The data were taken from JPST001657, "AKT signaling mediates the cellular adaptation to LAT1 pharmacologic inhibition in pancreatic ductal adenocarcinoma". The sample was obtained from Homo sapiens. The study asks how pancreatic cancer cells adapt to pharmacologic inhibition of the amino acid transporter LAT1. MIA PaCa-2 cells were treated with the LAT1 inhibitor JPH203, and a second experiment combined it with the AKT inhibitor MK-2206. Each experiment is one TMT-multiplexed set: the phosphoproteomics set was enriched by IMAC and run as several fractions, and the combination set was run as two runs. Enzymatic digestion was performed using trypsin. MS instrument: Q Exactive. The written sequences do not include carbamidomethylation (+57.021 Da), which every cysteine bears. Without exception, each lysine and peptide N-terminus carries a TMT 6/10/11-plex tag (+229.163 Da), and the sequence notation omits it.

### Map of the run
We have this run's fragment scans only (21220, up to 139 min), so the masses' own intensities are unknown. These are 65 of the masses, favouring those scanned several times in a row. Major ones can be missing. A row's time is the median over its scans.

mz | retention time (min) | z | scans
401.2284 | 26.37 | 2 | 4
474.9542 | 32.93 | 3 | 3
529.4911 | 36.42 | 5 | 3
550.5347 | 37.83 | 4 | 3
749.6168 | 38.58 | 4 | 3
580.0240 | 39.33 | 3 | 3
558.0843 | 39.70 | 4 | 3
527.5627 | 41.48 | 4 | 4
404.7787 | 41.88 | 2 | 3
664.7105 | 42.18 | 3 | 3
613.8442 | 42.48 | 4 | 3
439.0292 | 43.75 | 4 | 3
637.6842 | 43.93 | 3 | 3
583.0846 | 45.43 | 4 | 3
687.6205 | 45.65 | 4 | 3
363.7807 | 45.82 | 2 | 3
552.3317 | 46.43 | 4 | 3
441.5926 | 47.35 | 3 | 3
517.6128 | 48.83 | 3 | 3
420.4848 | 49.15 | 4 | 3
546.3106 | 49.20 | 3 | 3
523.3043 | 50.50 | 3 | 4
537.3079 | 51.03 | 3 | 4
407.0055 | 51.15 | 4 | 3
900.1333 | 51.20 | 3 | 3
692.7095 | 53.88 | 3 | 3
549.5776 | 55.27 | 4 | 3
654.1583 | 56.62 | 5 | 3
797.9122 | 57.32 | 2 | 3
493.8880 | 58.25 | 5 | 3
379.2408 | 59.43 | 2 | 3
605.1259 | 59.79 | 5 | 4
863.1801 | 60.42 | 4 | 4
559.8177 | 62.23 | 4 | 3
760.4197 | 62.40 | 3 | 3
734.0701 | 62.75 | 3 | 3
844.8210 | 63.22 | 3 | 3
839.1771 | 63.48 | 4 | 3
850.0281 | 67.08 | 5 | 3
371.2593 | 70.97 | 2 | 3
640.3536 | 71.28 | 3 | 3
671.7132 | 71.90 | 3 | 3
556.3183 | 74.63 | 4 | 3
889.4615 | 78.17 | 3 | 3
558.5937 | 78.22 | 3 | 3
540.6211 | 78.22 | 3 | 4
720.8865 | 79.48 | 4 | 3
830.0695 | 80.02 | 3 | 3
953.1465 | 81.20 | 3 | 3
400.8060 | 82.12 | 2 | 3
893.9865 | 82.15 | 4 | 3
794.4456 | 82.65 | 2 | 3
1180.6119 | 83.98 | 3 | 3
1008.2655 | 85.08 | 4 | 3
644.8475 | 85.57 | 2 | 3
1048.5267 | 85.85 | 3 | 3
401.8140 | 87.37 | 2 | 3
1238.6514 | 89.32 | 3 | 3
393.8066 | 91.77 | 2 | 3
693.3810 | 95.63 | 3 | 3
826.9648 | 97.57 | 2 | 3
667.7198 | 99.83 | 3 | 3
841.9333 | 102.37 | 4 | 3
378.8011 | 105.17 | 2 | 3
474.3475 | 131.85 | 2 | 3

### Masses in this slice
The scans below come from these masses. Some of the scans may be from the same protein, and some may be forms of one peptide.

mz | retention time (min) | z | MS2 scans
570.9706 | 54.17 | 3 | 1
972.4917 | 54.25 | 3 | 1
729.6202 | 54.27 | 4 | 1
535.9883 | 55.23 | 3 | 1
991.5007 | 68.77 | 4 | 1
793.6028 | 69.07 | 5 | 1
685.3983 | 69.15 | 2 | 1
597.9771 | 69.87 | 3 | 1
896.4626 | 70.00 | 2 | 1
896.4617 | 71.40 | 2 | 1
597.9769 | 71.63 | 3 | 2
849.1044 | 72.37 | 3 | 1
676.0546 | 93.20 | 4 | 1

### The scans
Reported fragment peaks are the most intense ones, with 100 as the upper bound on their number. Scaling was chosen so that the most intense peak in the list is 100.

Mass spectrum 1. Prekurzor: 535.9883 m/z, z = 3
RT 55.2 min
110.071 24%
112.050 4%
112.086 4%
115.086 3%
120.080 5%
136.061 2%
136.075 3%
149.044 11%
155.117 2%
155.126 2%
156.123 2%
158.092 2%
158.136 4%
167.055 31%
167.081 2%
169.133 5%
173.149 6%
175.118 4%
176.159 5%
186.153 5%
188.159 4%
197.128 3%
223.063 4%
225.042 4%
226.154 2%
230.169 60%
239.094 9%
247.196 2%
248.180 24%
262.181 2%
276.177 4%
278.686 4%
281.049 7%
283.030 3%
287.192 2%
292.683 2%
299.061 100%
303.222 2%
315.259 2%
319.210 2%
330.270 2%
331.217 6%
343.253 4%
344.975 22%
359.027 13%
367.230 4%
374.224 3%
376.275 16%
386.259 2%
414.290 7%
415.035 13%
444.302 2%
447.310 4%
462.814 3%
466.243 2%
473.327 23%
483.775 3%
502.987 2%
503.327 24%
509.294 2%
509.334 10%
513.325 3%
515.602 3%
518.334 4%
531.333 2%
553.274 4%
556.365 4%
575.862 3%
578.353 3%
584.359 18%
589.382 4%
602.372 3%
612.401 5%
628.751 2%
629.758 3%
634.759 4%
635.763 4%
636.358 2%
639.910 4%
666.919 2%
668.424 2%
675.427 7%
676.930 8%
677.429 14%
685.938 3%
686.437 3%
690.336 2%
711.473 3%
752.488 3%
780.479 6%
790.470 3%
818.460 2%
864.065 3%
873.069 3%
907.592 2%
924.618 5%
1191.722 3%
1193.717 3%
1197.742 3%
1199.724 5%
Interpretation: TIS[+79.9663]APVVRPK
Posterior probability: 0.99
Other contenders: none in contention
Source protein: Protein Mdm4 (MDM4, O15151)
Peaks accounted for:
230.169	whole tag
503.327	precursor-H3PO4^3
473.327	y2
584.359	b4-H3PO4
376.275	y1
414.290	y5^2
780.479	b6-H3PO4
331.217	b1
924.618	y6
612.401	y3-NH3
589.382	y9-H3PO4^2
518.334	b8-H3PO4^2
112.086	R-NH3 immonium
462.814	y6^2
513.325	b3-H3PO4
711.473	y4-NH3
907.592	y6-NH3
303.222	a1
444.302	b2

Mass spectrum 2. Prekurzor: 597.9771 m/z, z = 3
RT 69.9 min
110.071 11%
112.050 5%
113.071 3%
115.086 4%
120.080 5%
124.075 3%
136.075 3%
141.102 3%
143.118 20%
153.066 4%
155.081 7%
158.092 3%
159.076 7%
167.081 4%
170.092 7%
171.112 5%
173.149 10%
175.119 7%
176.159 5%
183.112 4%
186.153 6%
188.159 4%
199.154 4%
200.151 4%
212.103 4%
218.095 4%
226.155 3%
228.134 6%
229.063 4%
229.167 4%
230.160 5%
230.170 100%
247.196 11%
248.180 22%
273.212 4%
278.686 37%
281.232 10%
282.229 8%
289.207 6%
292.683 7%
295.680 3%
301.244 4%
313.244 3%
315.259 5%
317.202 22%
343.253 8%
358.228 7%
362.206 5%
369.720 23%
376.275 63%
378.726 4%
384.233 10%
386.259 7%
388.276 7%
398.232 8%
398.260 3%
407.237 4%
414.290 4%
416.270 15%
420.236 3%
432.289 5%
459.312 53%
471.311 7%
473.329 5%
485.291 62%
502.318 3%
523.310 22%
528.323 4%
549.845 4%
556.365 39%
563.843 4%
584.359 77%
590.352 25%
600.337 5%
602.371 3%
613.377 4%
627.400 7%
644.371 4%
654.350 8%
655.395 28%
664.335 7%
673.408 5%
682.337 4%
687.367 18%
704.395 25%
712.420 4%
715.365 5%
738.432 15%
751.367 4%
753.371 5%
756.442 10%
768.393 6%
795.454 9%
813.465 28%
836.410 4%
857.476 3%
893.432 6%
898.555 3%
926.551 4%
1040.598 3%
Interpretation: SVS[+79.9663]VATGLNMM[+15.9949]K
Posterior probability: 0.98
Other contenders: none in contention
Source protein: BAR/IMD domain-containing adapter protein 2-like 1 (BAIAP2L1, Q9UHR4)
Peaks accounted for:
230.170	whole tag
584.359	b4-H3PO4
376.275	y1
485.291	b3-H3PO4
459.312	y2-CH4SO
655.395	b5-H3PO4
813.465	b7-H3PO4
590.352	y3-CH4SO
704.395	y4-CH4SO
317.202	b1
523.310	y2
416.270	b2
756.442	b6-H3PO4
654.350	y3
388.276	a2
289.207	a1
768.393	y4
893.432	b7-H2O
753.371	b5
682.337	b4
751.367	y4-NH3
836.410	b6-H2O
926.551	b8-H3PO4
398.260	b2-H2O
1040.598	b9-H3PO4

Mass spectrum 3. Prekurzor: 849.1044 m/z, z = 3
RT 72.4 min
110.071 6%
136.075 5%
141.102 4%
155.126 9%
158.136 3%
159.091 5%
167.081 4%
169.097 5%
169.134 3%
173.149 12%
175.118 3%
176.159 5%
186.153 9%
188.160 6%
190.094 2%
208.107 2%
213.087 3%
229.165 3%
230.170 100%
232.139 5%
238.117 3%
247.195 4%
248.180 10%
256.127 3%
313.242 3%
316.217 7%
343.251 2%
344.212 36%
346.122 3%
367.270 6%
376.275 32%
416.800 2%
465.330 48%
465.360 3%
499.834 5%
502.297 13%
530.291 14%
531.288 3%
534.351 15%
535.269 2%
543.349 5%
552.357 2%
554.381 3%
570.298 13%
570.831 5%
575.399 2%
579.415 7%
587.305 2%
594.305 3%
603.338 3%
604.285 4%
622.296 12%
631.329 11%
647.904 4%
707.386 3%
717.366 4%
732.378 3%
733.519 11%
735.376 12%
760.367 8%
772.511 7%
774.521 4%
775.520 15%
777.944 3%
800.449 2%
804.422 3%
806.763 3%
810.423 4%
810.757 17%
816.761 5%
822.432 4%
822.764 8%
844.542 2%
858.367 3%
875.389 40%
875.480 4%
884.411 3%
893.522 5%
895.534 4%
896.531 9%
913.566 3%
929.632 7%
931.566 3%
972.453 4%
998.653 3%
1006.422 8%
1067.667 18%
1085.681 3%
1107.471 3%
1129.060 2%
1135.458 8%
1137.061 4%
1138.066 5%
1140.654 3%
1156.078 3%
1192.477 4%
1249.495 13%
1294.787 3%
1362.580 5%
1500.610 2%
Interpretation: NWTEDMEGGISS[+79.9663]PVKK
Posterior probability: 0.95
Other contenders: NWTEDMEGGIS[+79.9663]SPVKK [0.05]
The site of the modification is ambiguous.
Source protein: Nuclear factor 1 C-type (NFIC, P08651)
Peaks accounted for (first sequence):
230.170	whole tag
465.330	y4^2
344.212	b1
376.275	y1
530.291	b2
502.297	a2
316.217	a1
367.270	y2^2
159.091	W immonium
346.122	internal TED
603.338	a3
554.381	internal PVK
416.800	y3^2

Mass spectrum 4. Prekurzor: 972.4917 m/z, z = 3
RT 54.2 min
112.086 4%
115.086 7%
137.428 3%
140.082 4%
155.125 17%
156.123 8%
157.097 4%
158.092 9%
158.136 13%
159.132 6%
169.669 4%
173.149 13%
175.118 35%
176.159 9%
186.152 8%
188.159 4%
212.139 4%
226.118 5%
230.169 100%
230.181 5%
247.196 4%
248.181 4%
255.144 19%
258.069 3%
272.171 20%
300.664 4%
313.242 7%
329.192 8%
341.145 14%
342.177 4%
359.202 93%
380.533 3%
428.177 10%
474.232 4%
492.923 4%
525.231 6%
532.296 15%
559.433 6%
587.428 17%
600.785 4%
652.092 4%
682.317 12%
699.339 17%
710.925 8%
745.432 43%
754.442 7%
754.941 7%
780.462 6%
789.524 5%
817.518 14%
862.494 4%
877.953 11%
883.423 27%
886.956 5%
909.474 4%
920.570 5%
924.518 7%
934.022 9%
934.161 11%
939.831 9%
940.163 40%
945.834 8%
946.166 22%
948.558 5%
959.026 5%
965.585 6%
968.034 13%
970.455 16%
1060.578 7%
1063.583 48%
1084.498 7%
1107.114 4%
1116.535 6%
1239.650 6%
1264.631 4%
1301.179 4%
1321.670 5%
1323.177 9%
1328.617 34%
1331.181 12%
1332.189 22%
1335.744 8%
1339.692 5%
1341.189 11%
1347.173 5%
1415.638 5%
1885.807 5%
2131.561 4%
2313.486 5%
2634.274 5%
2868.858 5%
Interpretation: KTEMDKS[+79.9663]PFNSPSPQDSPR
Posterior probability: 0.99
Other contenders: none in contention
Source protein: Nuclear factor 1 C-type (NFIC, P08651)
Peaks accounted for:
230.169	whole tag
359.202	y3
1063.583	b5
745.432	b7-H3PO4^2
175.118	y1
1328.617	y12
883.423	y8
272.171	y2
255.144	y2-NH3
587.428	b1
699.339	y6
970.455	y9
532.296	b5^2
341.145	internal PQD
817.518	b3
968.034	b11-H3PO4^2
682.317	y6-NH3
877.953	y14-H3PO4^2
428.177	internal SPQD
158.092	y1-NH3
939.831	precursor-H3PO4^3
710.925	b6^2
924.518	b10-H3PO4^2
1084.498	y10
559.433	a1
525.231	internal PSPQD
948.558	b4
789.524	a3
226.118	internal PQ
342.177	y3-NH3
112.086	R-NH3 immonium
474.232	y4

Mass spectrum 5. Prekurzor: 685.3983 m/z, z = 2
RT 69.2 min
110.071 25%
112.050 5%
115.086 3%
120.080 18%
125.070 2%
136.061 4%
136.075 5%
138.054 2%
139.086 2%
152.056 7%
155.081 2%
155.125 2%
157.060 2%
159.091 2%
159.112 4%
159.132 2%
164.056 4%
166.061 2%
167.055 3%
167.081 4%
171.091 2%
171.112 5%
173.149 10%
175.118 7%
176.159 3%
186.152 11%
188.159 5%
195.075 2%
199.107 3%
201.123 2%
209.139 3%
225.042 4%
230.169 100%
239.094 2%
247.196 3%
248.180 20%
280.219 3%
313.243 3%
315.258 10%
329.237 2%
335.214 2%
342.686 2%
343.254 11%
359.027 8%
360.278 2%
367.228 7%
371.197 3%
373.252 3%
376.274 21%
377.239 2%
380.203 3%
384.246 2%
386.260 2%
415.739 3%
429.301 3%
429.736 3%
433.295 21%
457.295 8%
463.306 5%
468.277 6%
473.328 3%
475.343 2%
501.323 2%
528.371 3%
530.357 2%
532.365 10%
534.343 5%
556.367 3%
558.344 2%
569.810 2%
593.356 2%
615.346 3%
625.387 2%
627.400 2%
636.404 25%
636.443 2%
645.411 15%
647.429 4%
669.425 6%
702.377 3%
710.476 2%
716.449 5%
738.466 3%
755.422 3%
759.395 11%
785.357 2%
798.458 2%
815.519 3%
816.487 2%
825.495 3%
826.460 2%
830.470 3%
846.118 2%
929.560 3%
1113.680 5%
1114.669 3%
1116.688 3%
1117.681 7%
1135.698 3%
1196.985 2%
Interpretation: LNVS[+79.9663]LASK
Posterior probability: 0.99
Other contenders: none in contention
Source protein: Shugoshin 2 (SGO2, Q562F6)
Peaks accounted for:
230.169	whole tag
636.404	precursor-H3PO4^2
376.274	y1
343.254	b1
315.258	a1
457.295	b2
463.306	y2
716.449	y5-H3PO4
534.343	y3
647.429	y4
929.560	y7-H3PO4
738.466	b5-H3PO4
528.371	a3
815.519	y6-H3PO4
429.301	a2
556.367	b3
625.387	b4-H3PO4

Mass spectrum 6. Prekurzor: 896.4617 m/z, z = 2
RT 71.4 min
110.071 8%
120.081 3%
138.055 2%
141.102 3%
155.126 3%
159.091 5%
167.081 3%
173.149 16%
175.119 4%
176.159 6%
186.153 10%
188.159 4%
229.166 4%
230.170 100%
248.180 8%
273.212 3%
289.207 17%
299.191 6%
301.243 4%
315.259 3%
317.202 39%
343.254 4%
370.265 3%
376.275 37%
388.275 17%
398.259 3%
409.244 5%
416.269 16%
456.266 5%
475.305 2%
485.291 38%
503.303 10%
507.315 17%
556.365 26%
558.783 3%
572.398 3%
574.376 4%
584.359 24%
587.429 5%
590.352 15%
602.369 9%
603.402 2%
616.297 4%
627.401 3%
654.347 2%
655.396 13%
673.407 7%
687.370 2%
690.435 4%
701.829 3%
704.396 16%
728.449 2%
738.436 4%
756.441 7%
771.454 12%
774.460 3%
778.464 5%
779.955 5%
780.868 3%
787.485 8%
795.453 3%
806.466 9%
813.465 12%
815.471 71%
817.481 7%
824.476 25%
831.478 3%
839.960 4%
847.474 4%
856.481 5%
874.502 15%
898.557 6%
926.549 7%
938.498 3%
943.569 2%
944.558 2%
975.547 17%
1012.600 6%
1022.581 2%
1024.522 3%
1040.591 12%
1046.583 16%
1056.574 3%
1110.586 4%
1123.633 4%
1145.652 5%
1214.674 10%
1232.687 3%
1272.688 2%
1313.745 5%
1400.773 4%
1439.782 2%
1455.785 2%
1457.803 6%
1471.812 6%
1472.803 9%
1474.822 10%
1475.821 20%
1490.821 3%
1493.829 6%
The same neutral mass as scan 2, at another charge, but 2 min later. A modification may sit on another residue here, which would move the fragments between the two sites. Shared peaks include that scan's b1, b2, y1 and y3.
Interpretation: SVSVAT[+79.9663]GLNM[+15.9949]MK
Posterior probability: 0.95
Other contenders: none in contention
Source protein: BAR/IMD domain-containing adapter protein 2-like 1 (BAIAP2L1, Q9UHR4)
Peaks accounted for:
230.170	whole tag
317.202	b1
485.291	b3-H2O
376.275	y1
584.359	b4-H2O
388.275	a2
507.315	y2
289.207	a1
704.396	y4-CH4SO
416.269	b2
590.352	y3-CH4SO
874.502	y6-CH4SO
655.396	b5-H2O
813.465	b7-H3PO4
1040.591	b9-H3PO4
503.303	b3
602.369	b4
926.549	b8-H3PO4
817.481	y5-CH4SO
673.407	b5
756.441	b6-H3PO4
847.474	precursor-H3PO4^2
574.376	a4
398.259	b2-H2O
938.498	y6
1024.522	b8
654.347	y3
475.305	a3

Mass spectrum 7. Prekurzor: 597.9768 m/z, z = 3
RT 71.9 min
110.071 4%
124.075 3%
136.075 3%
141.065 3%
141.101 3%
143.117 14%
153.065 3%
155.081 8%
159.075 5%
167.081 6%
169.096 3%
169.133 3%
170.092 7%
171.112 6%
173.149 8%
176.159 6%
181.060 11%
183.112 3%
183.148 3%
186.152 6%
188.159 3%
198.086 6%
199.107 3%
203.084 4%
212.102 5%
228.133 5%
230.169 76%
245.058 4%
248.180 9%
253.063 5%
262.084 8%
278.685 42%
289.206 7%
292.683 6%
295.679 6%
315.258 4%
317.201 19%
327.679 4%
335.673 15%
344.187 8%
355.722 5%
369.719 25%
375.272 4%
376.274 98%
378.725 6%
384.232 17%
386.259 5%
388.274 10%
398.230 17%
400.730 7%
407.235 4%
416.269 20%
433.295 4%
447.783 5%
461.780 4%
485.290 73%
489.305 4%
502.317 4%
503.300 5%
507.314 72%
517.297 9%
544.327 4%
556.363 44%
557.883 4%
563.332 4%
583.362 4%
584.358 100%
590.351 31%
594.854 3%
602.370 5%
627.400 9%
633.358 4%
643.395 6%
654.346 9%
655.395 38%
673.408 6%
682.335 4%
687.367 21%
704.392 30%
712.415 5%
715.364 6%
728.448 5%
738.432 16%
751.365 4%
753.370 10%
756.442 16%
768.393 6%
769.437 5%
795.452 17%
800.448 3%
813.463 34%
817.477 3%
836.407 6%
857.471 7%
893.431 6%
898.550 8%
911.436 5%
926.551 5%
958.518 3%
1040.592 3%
Same neutral mass as scan 6, at another charge. A modification may sit on another residue here, which would move the fragments between the two sites. The peaks in common include scan 6's b1, b2, y1, y2 and y3.
Interpretation: SVS[+79.9663]VATGLNM[+15.9949]MK
Posterior probability: 0.99
Other contenders: none in contention
Source protein: BAR/IMD domain-containing adapter protein 2-like 1 (BAIAP2L1, Q9UHR4)
Peaks accounted for:
584.358	b4-H3PO4
376.274	y1
230.169	whole tag
485.290	b3-H3PO4
507.314	y2
655.395	b5-H3PO4
813.463	b7-H3PO4
590.351	y3-CH4SO
704.392	y4-CH4SO
416.269	b2
317.201	b1
756.442	b6-H3PO4
143.117	internal VA-CO
388.274	a2
753.370	b5
654.346	y3
262.084	internal NM[+15.9949]
289.206	a1
768.393	y4
295.679	y3-CH4SO^2
836.407	b6-H2O
171.112	internal VA
893.431	b7-H2O
159.075	internal TG
228.133	internal LN
911.436	b7
926.551	b8-H3PO4
682.335	b4
751.365	y4-NH3
327.679	y3^2
489.305	y2-H2O
1040.592	b9-H3PO4
817.477	y5-CH4SO
141.065	internal TG-H2O

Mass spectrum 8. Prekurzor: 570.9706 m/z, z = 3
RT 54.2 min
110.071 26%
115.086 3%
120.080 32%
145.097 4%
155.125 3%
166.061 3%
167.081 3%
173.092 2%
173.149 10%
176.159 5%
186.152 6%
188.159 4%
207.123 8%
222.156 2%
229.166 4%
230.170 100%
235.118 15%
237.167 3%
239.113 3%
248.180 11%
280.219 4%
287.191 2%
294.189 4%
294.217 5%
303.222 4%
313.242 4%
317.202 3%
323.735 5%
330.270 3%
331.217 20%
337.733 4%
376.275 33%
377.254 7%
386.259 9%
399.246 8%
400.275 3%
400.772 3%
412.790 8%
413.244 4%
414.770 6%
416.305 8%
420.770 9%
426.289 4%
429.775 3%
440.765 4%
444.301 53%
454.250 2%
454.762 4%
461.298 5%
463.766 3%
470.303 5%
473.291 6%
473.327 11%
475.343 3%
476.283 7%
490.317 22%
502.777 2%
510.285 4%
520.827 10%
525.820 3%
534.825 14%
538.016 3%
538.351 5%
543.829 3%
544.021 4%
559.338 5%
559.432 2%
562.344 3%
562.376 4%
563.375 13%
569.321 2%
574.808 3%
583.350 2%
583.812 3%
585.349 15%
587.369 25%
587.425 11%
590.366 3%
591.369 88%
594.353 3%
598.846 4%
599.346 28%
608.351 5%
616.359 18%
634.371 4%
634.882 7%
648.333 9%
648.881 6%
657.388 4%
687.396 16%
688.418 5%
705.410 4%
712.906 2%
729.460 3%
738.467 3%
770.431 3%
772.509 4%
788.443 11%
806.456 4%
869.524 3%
Interpretation: TIFPHTAGS[+79.9663]NK
Posterior probability: 0.85
Other contenders: TIFPHT[+79.9663]AGSNK [0.10]
The site of the modification is ambiguous.
Source protein: BAR/IMD domain-containing adapter protein 2-like 1 (BAIAP2L1, Q9UHR4)
Peaks accounted for (first sequence):
230.170	whole tag
591.369	b3
444.301	b2
376.275	y1
120.080	F immonium
110.071	H immonium
490.317	y2
331.217	b1
616.359	y4-H3PO4
687.396	y5-H3PO4
235.118	internal PH
563.375	a3
788.443	y6-H3PO4
416.305	a2
207.123	internal PH-CO
473.291	y2-NH3
688.418	b4
559.338	y3-H3PO4
454.762	b6-H2O^2
145.097	internal TA-CO
303.222	a1
426.289	b2-H2O
413.244	b5^2
463.766	b6^2
239.113	internal HT
173.092	internal TA

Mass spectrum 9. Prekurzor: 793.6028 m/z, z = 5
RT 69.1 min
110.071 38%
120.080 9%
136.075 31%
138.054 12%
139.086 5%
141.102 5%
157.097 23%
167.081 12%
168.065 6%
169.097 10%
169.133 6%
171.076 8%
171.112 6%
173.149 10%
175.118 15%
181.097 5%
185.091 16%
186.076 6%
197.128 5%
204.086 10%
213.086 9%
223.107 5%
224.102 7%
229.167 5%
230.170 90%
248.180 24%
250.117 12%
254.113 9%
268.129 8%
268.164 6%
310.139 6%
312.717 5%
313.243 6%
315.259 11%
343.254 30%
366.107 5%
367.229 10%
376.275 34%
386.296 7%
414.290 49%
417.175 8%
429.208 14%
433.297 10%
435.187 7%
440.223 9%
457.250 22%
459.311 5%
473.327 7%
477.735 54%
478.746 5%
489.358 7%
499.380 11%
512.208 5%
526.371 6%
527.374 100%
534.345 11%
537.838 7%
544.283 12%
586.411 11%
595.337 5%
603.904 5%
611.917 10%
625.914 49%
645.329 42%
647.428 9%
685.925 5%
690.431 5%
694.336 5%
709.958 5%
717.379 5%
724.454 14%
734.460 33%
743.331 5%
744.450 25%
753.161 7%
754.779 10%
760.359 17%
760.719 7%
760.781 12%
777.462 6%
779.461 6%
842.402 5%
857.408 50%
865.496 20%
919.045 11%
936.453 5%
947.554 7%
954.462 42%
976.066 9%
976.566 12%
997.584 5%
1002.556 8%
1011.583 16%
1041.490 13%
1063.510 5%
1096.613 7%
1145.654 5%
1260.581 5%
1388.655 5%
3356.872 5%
Interpretation: LALPPATKPATTSEGGATS[+79.9663]PTSPSYSPPDTSPANR via the M+1 peak
Posterior probability: 0.50
Other contenders: LALPPATKPATTSEGGATSPTS[+79.9663]PSYSPPDTSPANR via the M+1 peak [0.25]; LALPPATKPATTSEGGAT[+79.9663]SPTSPSYSPPDTSPANR via the M+1 peak [0.10]
The site of the modification is ambiguous.
Source protein: Nuclear factor 1 C-type (NFIC, P08651)
Peaks accounted for (first sequence):
527.374	b3
230.170	whole tag
477.735	y9^2
857.408	y8
625.914	b8^2
414.290	b2
645.329	y6
954.462	y9
136.075	Y immonium
343.254	b1
157.097	internal SP-CO
457.250	y4
760.359	y7
1011.583	b17^2
185.091	internal SP
175.118	y1
724.454	internal PPATK
429.208	y8^2
1041.490	y10
544.283	y5
167.081	internal SP-H2O
976.566	b16^2 M+1
919.045	b14^2
315.259	a1
499.380	a3
169.097	internal PA
213.086	internal PD
440.223	y4-NH3
976.066	b16^2
386.296	a2
947.554	b15^2
435.187	internal SPSY
1096.613	b19-H3PO4^2
310.139	internal PPD
709.958	b10^2
141.102	internal PA-CO
366.107	internal TS[+79.9663]P
459.311	internal TK
936.453	y9-H2O
743.331	y7-NH3

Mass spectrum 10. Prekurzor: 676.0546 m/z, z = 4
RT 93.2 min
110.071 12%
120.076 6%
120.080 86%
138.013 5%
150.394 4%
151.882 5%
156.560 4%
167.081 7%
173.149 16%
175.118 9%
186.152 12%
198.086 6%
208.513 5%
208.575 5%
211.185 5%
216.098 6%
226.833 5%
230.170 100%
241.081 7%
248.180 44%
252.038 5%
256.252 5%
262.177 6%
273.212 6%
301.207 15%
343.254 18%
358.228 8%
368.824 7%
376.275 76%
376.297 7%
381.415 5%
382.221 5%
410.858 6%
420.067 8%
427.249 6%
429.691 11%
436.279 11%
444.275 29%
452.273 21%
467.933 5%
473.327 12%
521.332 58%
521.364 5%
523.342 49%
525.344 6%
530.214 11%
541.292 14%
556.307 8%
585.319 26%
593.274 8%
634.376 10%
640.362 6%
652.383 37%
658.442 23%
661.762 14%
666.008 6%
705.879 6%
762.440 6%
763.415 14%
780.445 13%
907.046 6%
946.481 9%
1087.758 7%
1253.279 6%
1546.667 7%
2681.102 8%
Interpretation: no peptide assigned

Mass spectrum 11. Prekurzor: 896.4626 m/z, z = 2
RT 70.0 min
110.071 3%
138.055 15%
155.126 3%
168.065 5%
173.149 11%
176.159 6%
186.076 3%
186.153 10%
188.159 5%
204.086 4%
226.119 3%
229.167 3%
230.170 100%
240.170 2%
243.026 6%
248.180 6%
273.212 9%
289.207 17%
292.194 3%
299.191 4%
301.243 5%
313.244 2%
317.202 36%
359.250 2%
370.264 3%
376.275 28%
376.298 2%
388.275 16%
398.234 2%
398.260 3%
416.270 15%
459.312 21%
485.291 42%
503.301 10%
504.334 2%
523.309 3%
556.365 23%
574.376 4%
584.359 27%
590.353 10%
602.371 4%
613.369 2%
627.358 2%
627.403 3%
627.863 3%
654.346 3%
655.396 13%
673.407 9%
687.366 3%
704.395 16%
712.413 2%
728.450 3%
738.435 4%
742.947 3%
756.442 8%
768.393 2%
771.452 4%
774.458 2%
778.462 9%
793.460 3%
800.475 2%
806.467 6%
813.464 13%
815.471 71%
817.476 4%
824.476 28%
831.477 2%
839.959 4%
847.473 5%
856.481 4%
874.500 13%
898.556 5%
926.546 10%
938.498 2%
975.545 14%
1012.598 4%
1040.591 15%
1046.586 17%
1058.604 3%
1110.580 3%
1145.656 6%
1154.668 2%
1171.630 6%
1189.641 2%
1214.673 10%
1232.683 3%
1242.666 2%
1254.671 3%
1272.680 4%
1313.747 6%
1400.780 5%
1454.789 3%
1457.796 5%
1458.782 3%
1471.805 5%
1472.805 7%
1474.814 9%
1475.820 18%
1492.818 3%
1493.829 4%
The same neutral mass as scan 2, at another charge and at about the same time. A modification may sit on another residue here, which would move the fragments between the two sites. Recurring here: scan 2's b1, b2, y1, y2, y3 and y4.
Interpretation: SVSVAT[+79.9663]GLNMM[+15.9949]K
Posterior probability: 0.80
Other contenders: SVS[+79.9663]VATGLNMM[+15.9949]K [0.15]
The site of the modification is ambiguous.
Source protein: BAR/IMD domain-containing adapter protein 2-like 1 (BAIAP2L1, Q9UHR4)
Peaks accounted for (first sequence):
230.170	whole tag
485.291	b3-H2O
317.202	b1
376.275	y1
584.359	b4-H2O
459.312	y2-CH4SO
289.207	a1
388.275	a2
704.395	y4-CH4SO
416.270	b2
1040.591	b9-H3PO4
874.500	y6-CH4SO
655.396	b5-H2O
813.464	b7-H3PO4
590.353	y3-CH4SO
503.301	b3
926.546	b8-H3PO4
673.407	b5
756.442	b6-H3PO4
1171.630	b10-H3PO4
847.473	precursor-H3PO4^2
817.476	y5-CH4SO
602.371	b4
574.376	a4
654.346	y3
523.309	y2
398.260	b2-H2O
768.393	y4
938.498	y6
359.250	y1-NH3

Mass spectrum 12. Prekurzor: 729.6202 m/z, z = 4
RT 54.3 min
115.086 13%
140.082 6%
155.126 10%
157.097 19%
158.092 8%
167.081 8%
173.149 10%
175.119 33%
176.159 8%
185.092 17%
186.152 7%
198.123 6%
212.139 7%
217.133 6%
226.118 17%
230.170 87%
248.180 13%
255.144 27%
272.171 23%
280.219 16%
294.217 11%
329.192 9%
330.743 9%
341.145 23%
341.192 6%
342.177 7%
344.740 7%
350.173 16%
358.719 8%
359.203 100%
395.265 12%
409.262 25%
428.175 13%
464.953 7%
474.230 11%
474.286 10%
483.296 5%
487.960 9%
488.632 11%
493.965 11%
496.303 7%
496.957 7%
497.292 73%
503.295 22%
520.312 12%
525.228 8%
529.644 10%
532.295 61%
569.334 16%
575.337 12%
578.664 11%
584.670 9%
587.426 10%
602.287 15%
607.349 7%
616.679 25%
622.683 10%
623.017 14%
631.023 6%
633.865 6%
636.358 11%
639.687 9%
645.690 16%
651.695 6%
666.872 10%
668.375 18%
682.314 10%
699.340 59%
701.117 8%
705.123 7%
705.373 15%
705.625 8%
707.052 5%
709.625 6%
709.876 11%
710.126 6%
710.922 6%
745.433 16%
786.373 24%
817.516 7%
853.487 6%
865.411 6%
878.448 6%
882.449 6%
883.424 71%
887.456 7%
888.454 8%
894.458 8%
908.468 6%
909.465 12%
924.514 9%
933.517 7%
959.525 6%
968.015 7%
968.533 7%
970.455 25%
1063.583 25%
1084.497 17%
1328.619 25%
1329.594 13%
Same neutral mass as scan 4, in a different charge state and at about the same time. Recurring here: that scan's y2, y3, y4, y6, y8, y9, y10 and y12.
Interpretation: KTEMDKS[+79.9663]PFNSPSPQDSPR
Posterior probability: 0.99
Other contenders: none in contention
Source protein: Nuclear factor 1 C-type (NFIC, P08651)
Peaks accounted for:
359.203	y3
230.170	whole tag
883.424	y8
532.295	b5^2
699.340	y6
175.119	y1
255.144	y2-NH3
1063.583	b5
970.455	y9
1328.619	y12
409.262	b3^2
786.373	y7
341.145	internal PQD
272.171	y2
157.097	internal SP-CO
1084.497	y10
226.118	internal PQ
185.092	internal SP
745.433	b7-H3PO4^2
350.173	y6^2
705.373	precursor-H3PO4^4 M+1
602.287	y5
428.175	internal SPQD
474.230	y4
294.217	b1^2
474.286	b6^3
587.426	b1
682.314	y6-NH3
924.514	b10-H3PO4^2
167.081	internal SP-H2O
705.625	precursor-H3PO4^4 M+2
158.092	y1-NH3
525.228	internal PSPQD
344.740	b2^2
705.123	precursor-H3PO4^4
817.516	b3
342.177	y3-NH3
710.922	b6^2
865.411	y8-H2O
198.123	internal PQ-CO
341.192	y3-H2O

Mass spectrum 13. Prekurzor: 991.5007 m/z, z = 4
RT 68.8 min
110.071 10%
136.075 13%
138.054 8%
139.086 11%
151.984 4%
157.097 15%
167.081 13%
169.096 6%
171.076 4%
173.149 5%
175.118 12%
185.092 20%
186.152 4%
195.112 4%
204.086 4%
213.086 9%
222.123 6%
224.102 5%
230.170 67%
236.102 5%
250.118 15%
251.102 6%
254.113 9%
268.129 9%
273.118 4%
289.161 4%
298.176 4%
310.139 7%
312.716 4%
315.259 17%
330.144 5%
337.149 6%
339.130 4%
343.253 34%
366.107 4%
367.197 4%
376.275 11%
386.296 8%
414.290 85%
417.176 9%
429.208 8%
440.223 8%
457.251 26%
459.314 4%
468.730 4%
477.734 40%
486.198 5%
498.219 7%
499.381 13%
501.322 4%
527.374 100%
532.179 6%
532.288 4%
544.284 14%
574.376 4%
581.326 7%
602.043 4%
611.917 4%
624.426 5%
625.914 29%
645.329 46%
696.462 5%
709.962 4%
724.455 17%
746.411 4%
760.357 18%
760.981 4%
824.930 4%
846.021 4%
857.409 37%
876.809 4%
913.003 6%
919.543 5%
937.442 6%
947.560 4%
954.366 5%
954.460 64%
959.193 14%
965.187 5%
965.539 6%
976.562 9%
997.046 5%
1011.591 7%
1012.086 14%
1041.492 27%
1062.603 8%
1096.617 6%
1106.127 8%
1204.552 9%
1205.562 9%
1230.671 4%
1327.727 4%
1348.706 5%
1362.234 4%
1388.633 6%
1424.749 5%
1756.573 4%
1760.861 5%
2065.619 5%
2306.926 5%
Interpretation: LALPPATKPATTSEGGATS[+79.9663]PTSPSYSPPDTSPANR
Posterior probability: 0.55
Other contenders: LALPPATKPATTSEGGAT[+79.9663]SPTSPSYSPPDTSPANR [0.15]; LALPPATKPATTSEGGATSPTS[+79.9663]PSYSPPDTSPANR [0.15]
The site of the modification is ambiguous.
Source protein: Nuclear factor 1 C-type (NFIC, P08651)
Peaks accounted for (first sequence):
527.374	b3
414.290	b2
230.170	whole tag
954.460	y9
645.329	y6
477.734	y9^2
857.409	y8
343.253	b1
625.914	b8^2
1041.492	y10
457.251	y4
185.092	internal SP
760.357	y7
724.455	internal PPATK
315.259	a1
157.097	internal SP-CO
1012.086	b17^2 M+1
544.284	y5
167.081	internal SP-H2O
136.075	Y immonium
499.381	a3
175.118	y1
213.086	internal PD
1205.562	y11 M+1
1204.552	y11
386.296	a2
429.208	y8^2
440.223	y4-NH3
310.139	internal PPD
1011.591	b17^2
498.219	internal PPDTS
937.442	y9-NH3
1096.617	b19-H3PO4^2
1388.633	y13
169.096	internal PA
251.102	internal SY
624.426	b4
367.197	internal PPAT
947.560	b15^2
468.730	y9-H2O^2
195.112	internal PP
459.314	internal TK
709.962	b10^2
366.107	internal TS[+79.9663]P
289.161	y2

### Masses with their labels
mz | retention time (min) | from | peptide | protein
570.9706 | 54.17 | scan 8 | TIFPHTAGS[+79.9663]NK (site uncertain) | BAIAP2L1
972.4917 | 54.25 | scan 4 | KTEMDKS[+79.9663]PFNSPSPQDSPR | NFIC
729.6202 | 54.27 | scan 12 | KTEMDKS[+79.9663]PFNSPSPQDSPR | NFIC
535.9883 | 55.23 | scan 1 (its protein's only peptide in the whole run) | TIS[+79.9663]APVVRPK | MDM4 (rests on one peptide)
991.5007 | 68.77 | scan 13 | LALPPATKPATTSEGGATS[+79.9663]PTSPSYSPPDTSPANR (site uncertain) | NFIC
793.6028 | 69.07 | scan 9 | LALPPATKPATTSEGGATS[+79.9663]PTSPSYSPPDTSPANR via the M+1 peak (site uncertain) | NFIC
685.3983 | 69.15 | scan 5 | LNVS[+79.9663]LASK | SGO2
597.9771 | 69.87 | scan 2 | SVS[+79.9663]VATGLNMM[+15.9949]K | BAIAP2L1
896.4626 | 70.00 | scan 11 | SVSVAT[+79.9663]GLNMM[+15.9949]K (site uncertain) | BAIAP2L1
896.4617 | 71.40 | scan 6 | SVSVAT[+79.9663]GLNM[+15.9949]MK | BAIAP2L1
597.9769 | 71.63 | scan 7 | SVS[+79.9663]VATGLNM[+15.9949]MK | BAIAP2L1
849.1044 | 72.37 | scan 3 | NWTEDMEGGISS[+79.9663]PVKK (site uncertain) | NFIC
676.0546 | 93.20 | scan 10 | no label | -

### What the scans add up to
- Scans 2, 6, 7, 8 and 11: 2 peptides of BAR/IMD domain-containing adapter protein 2-like 1 (BAIAP2L1, Q9UHR4). These scans cover residues 329-340 and 346-356 of its 511 residues.
- Scans 3, 4, 9, 12 and 13: 3 peptides of Nuclear factor 1 C-type (NFIC, P08651). These scans cover residues 312-345 and 452-486 of its 508 residues.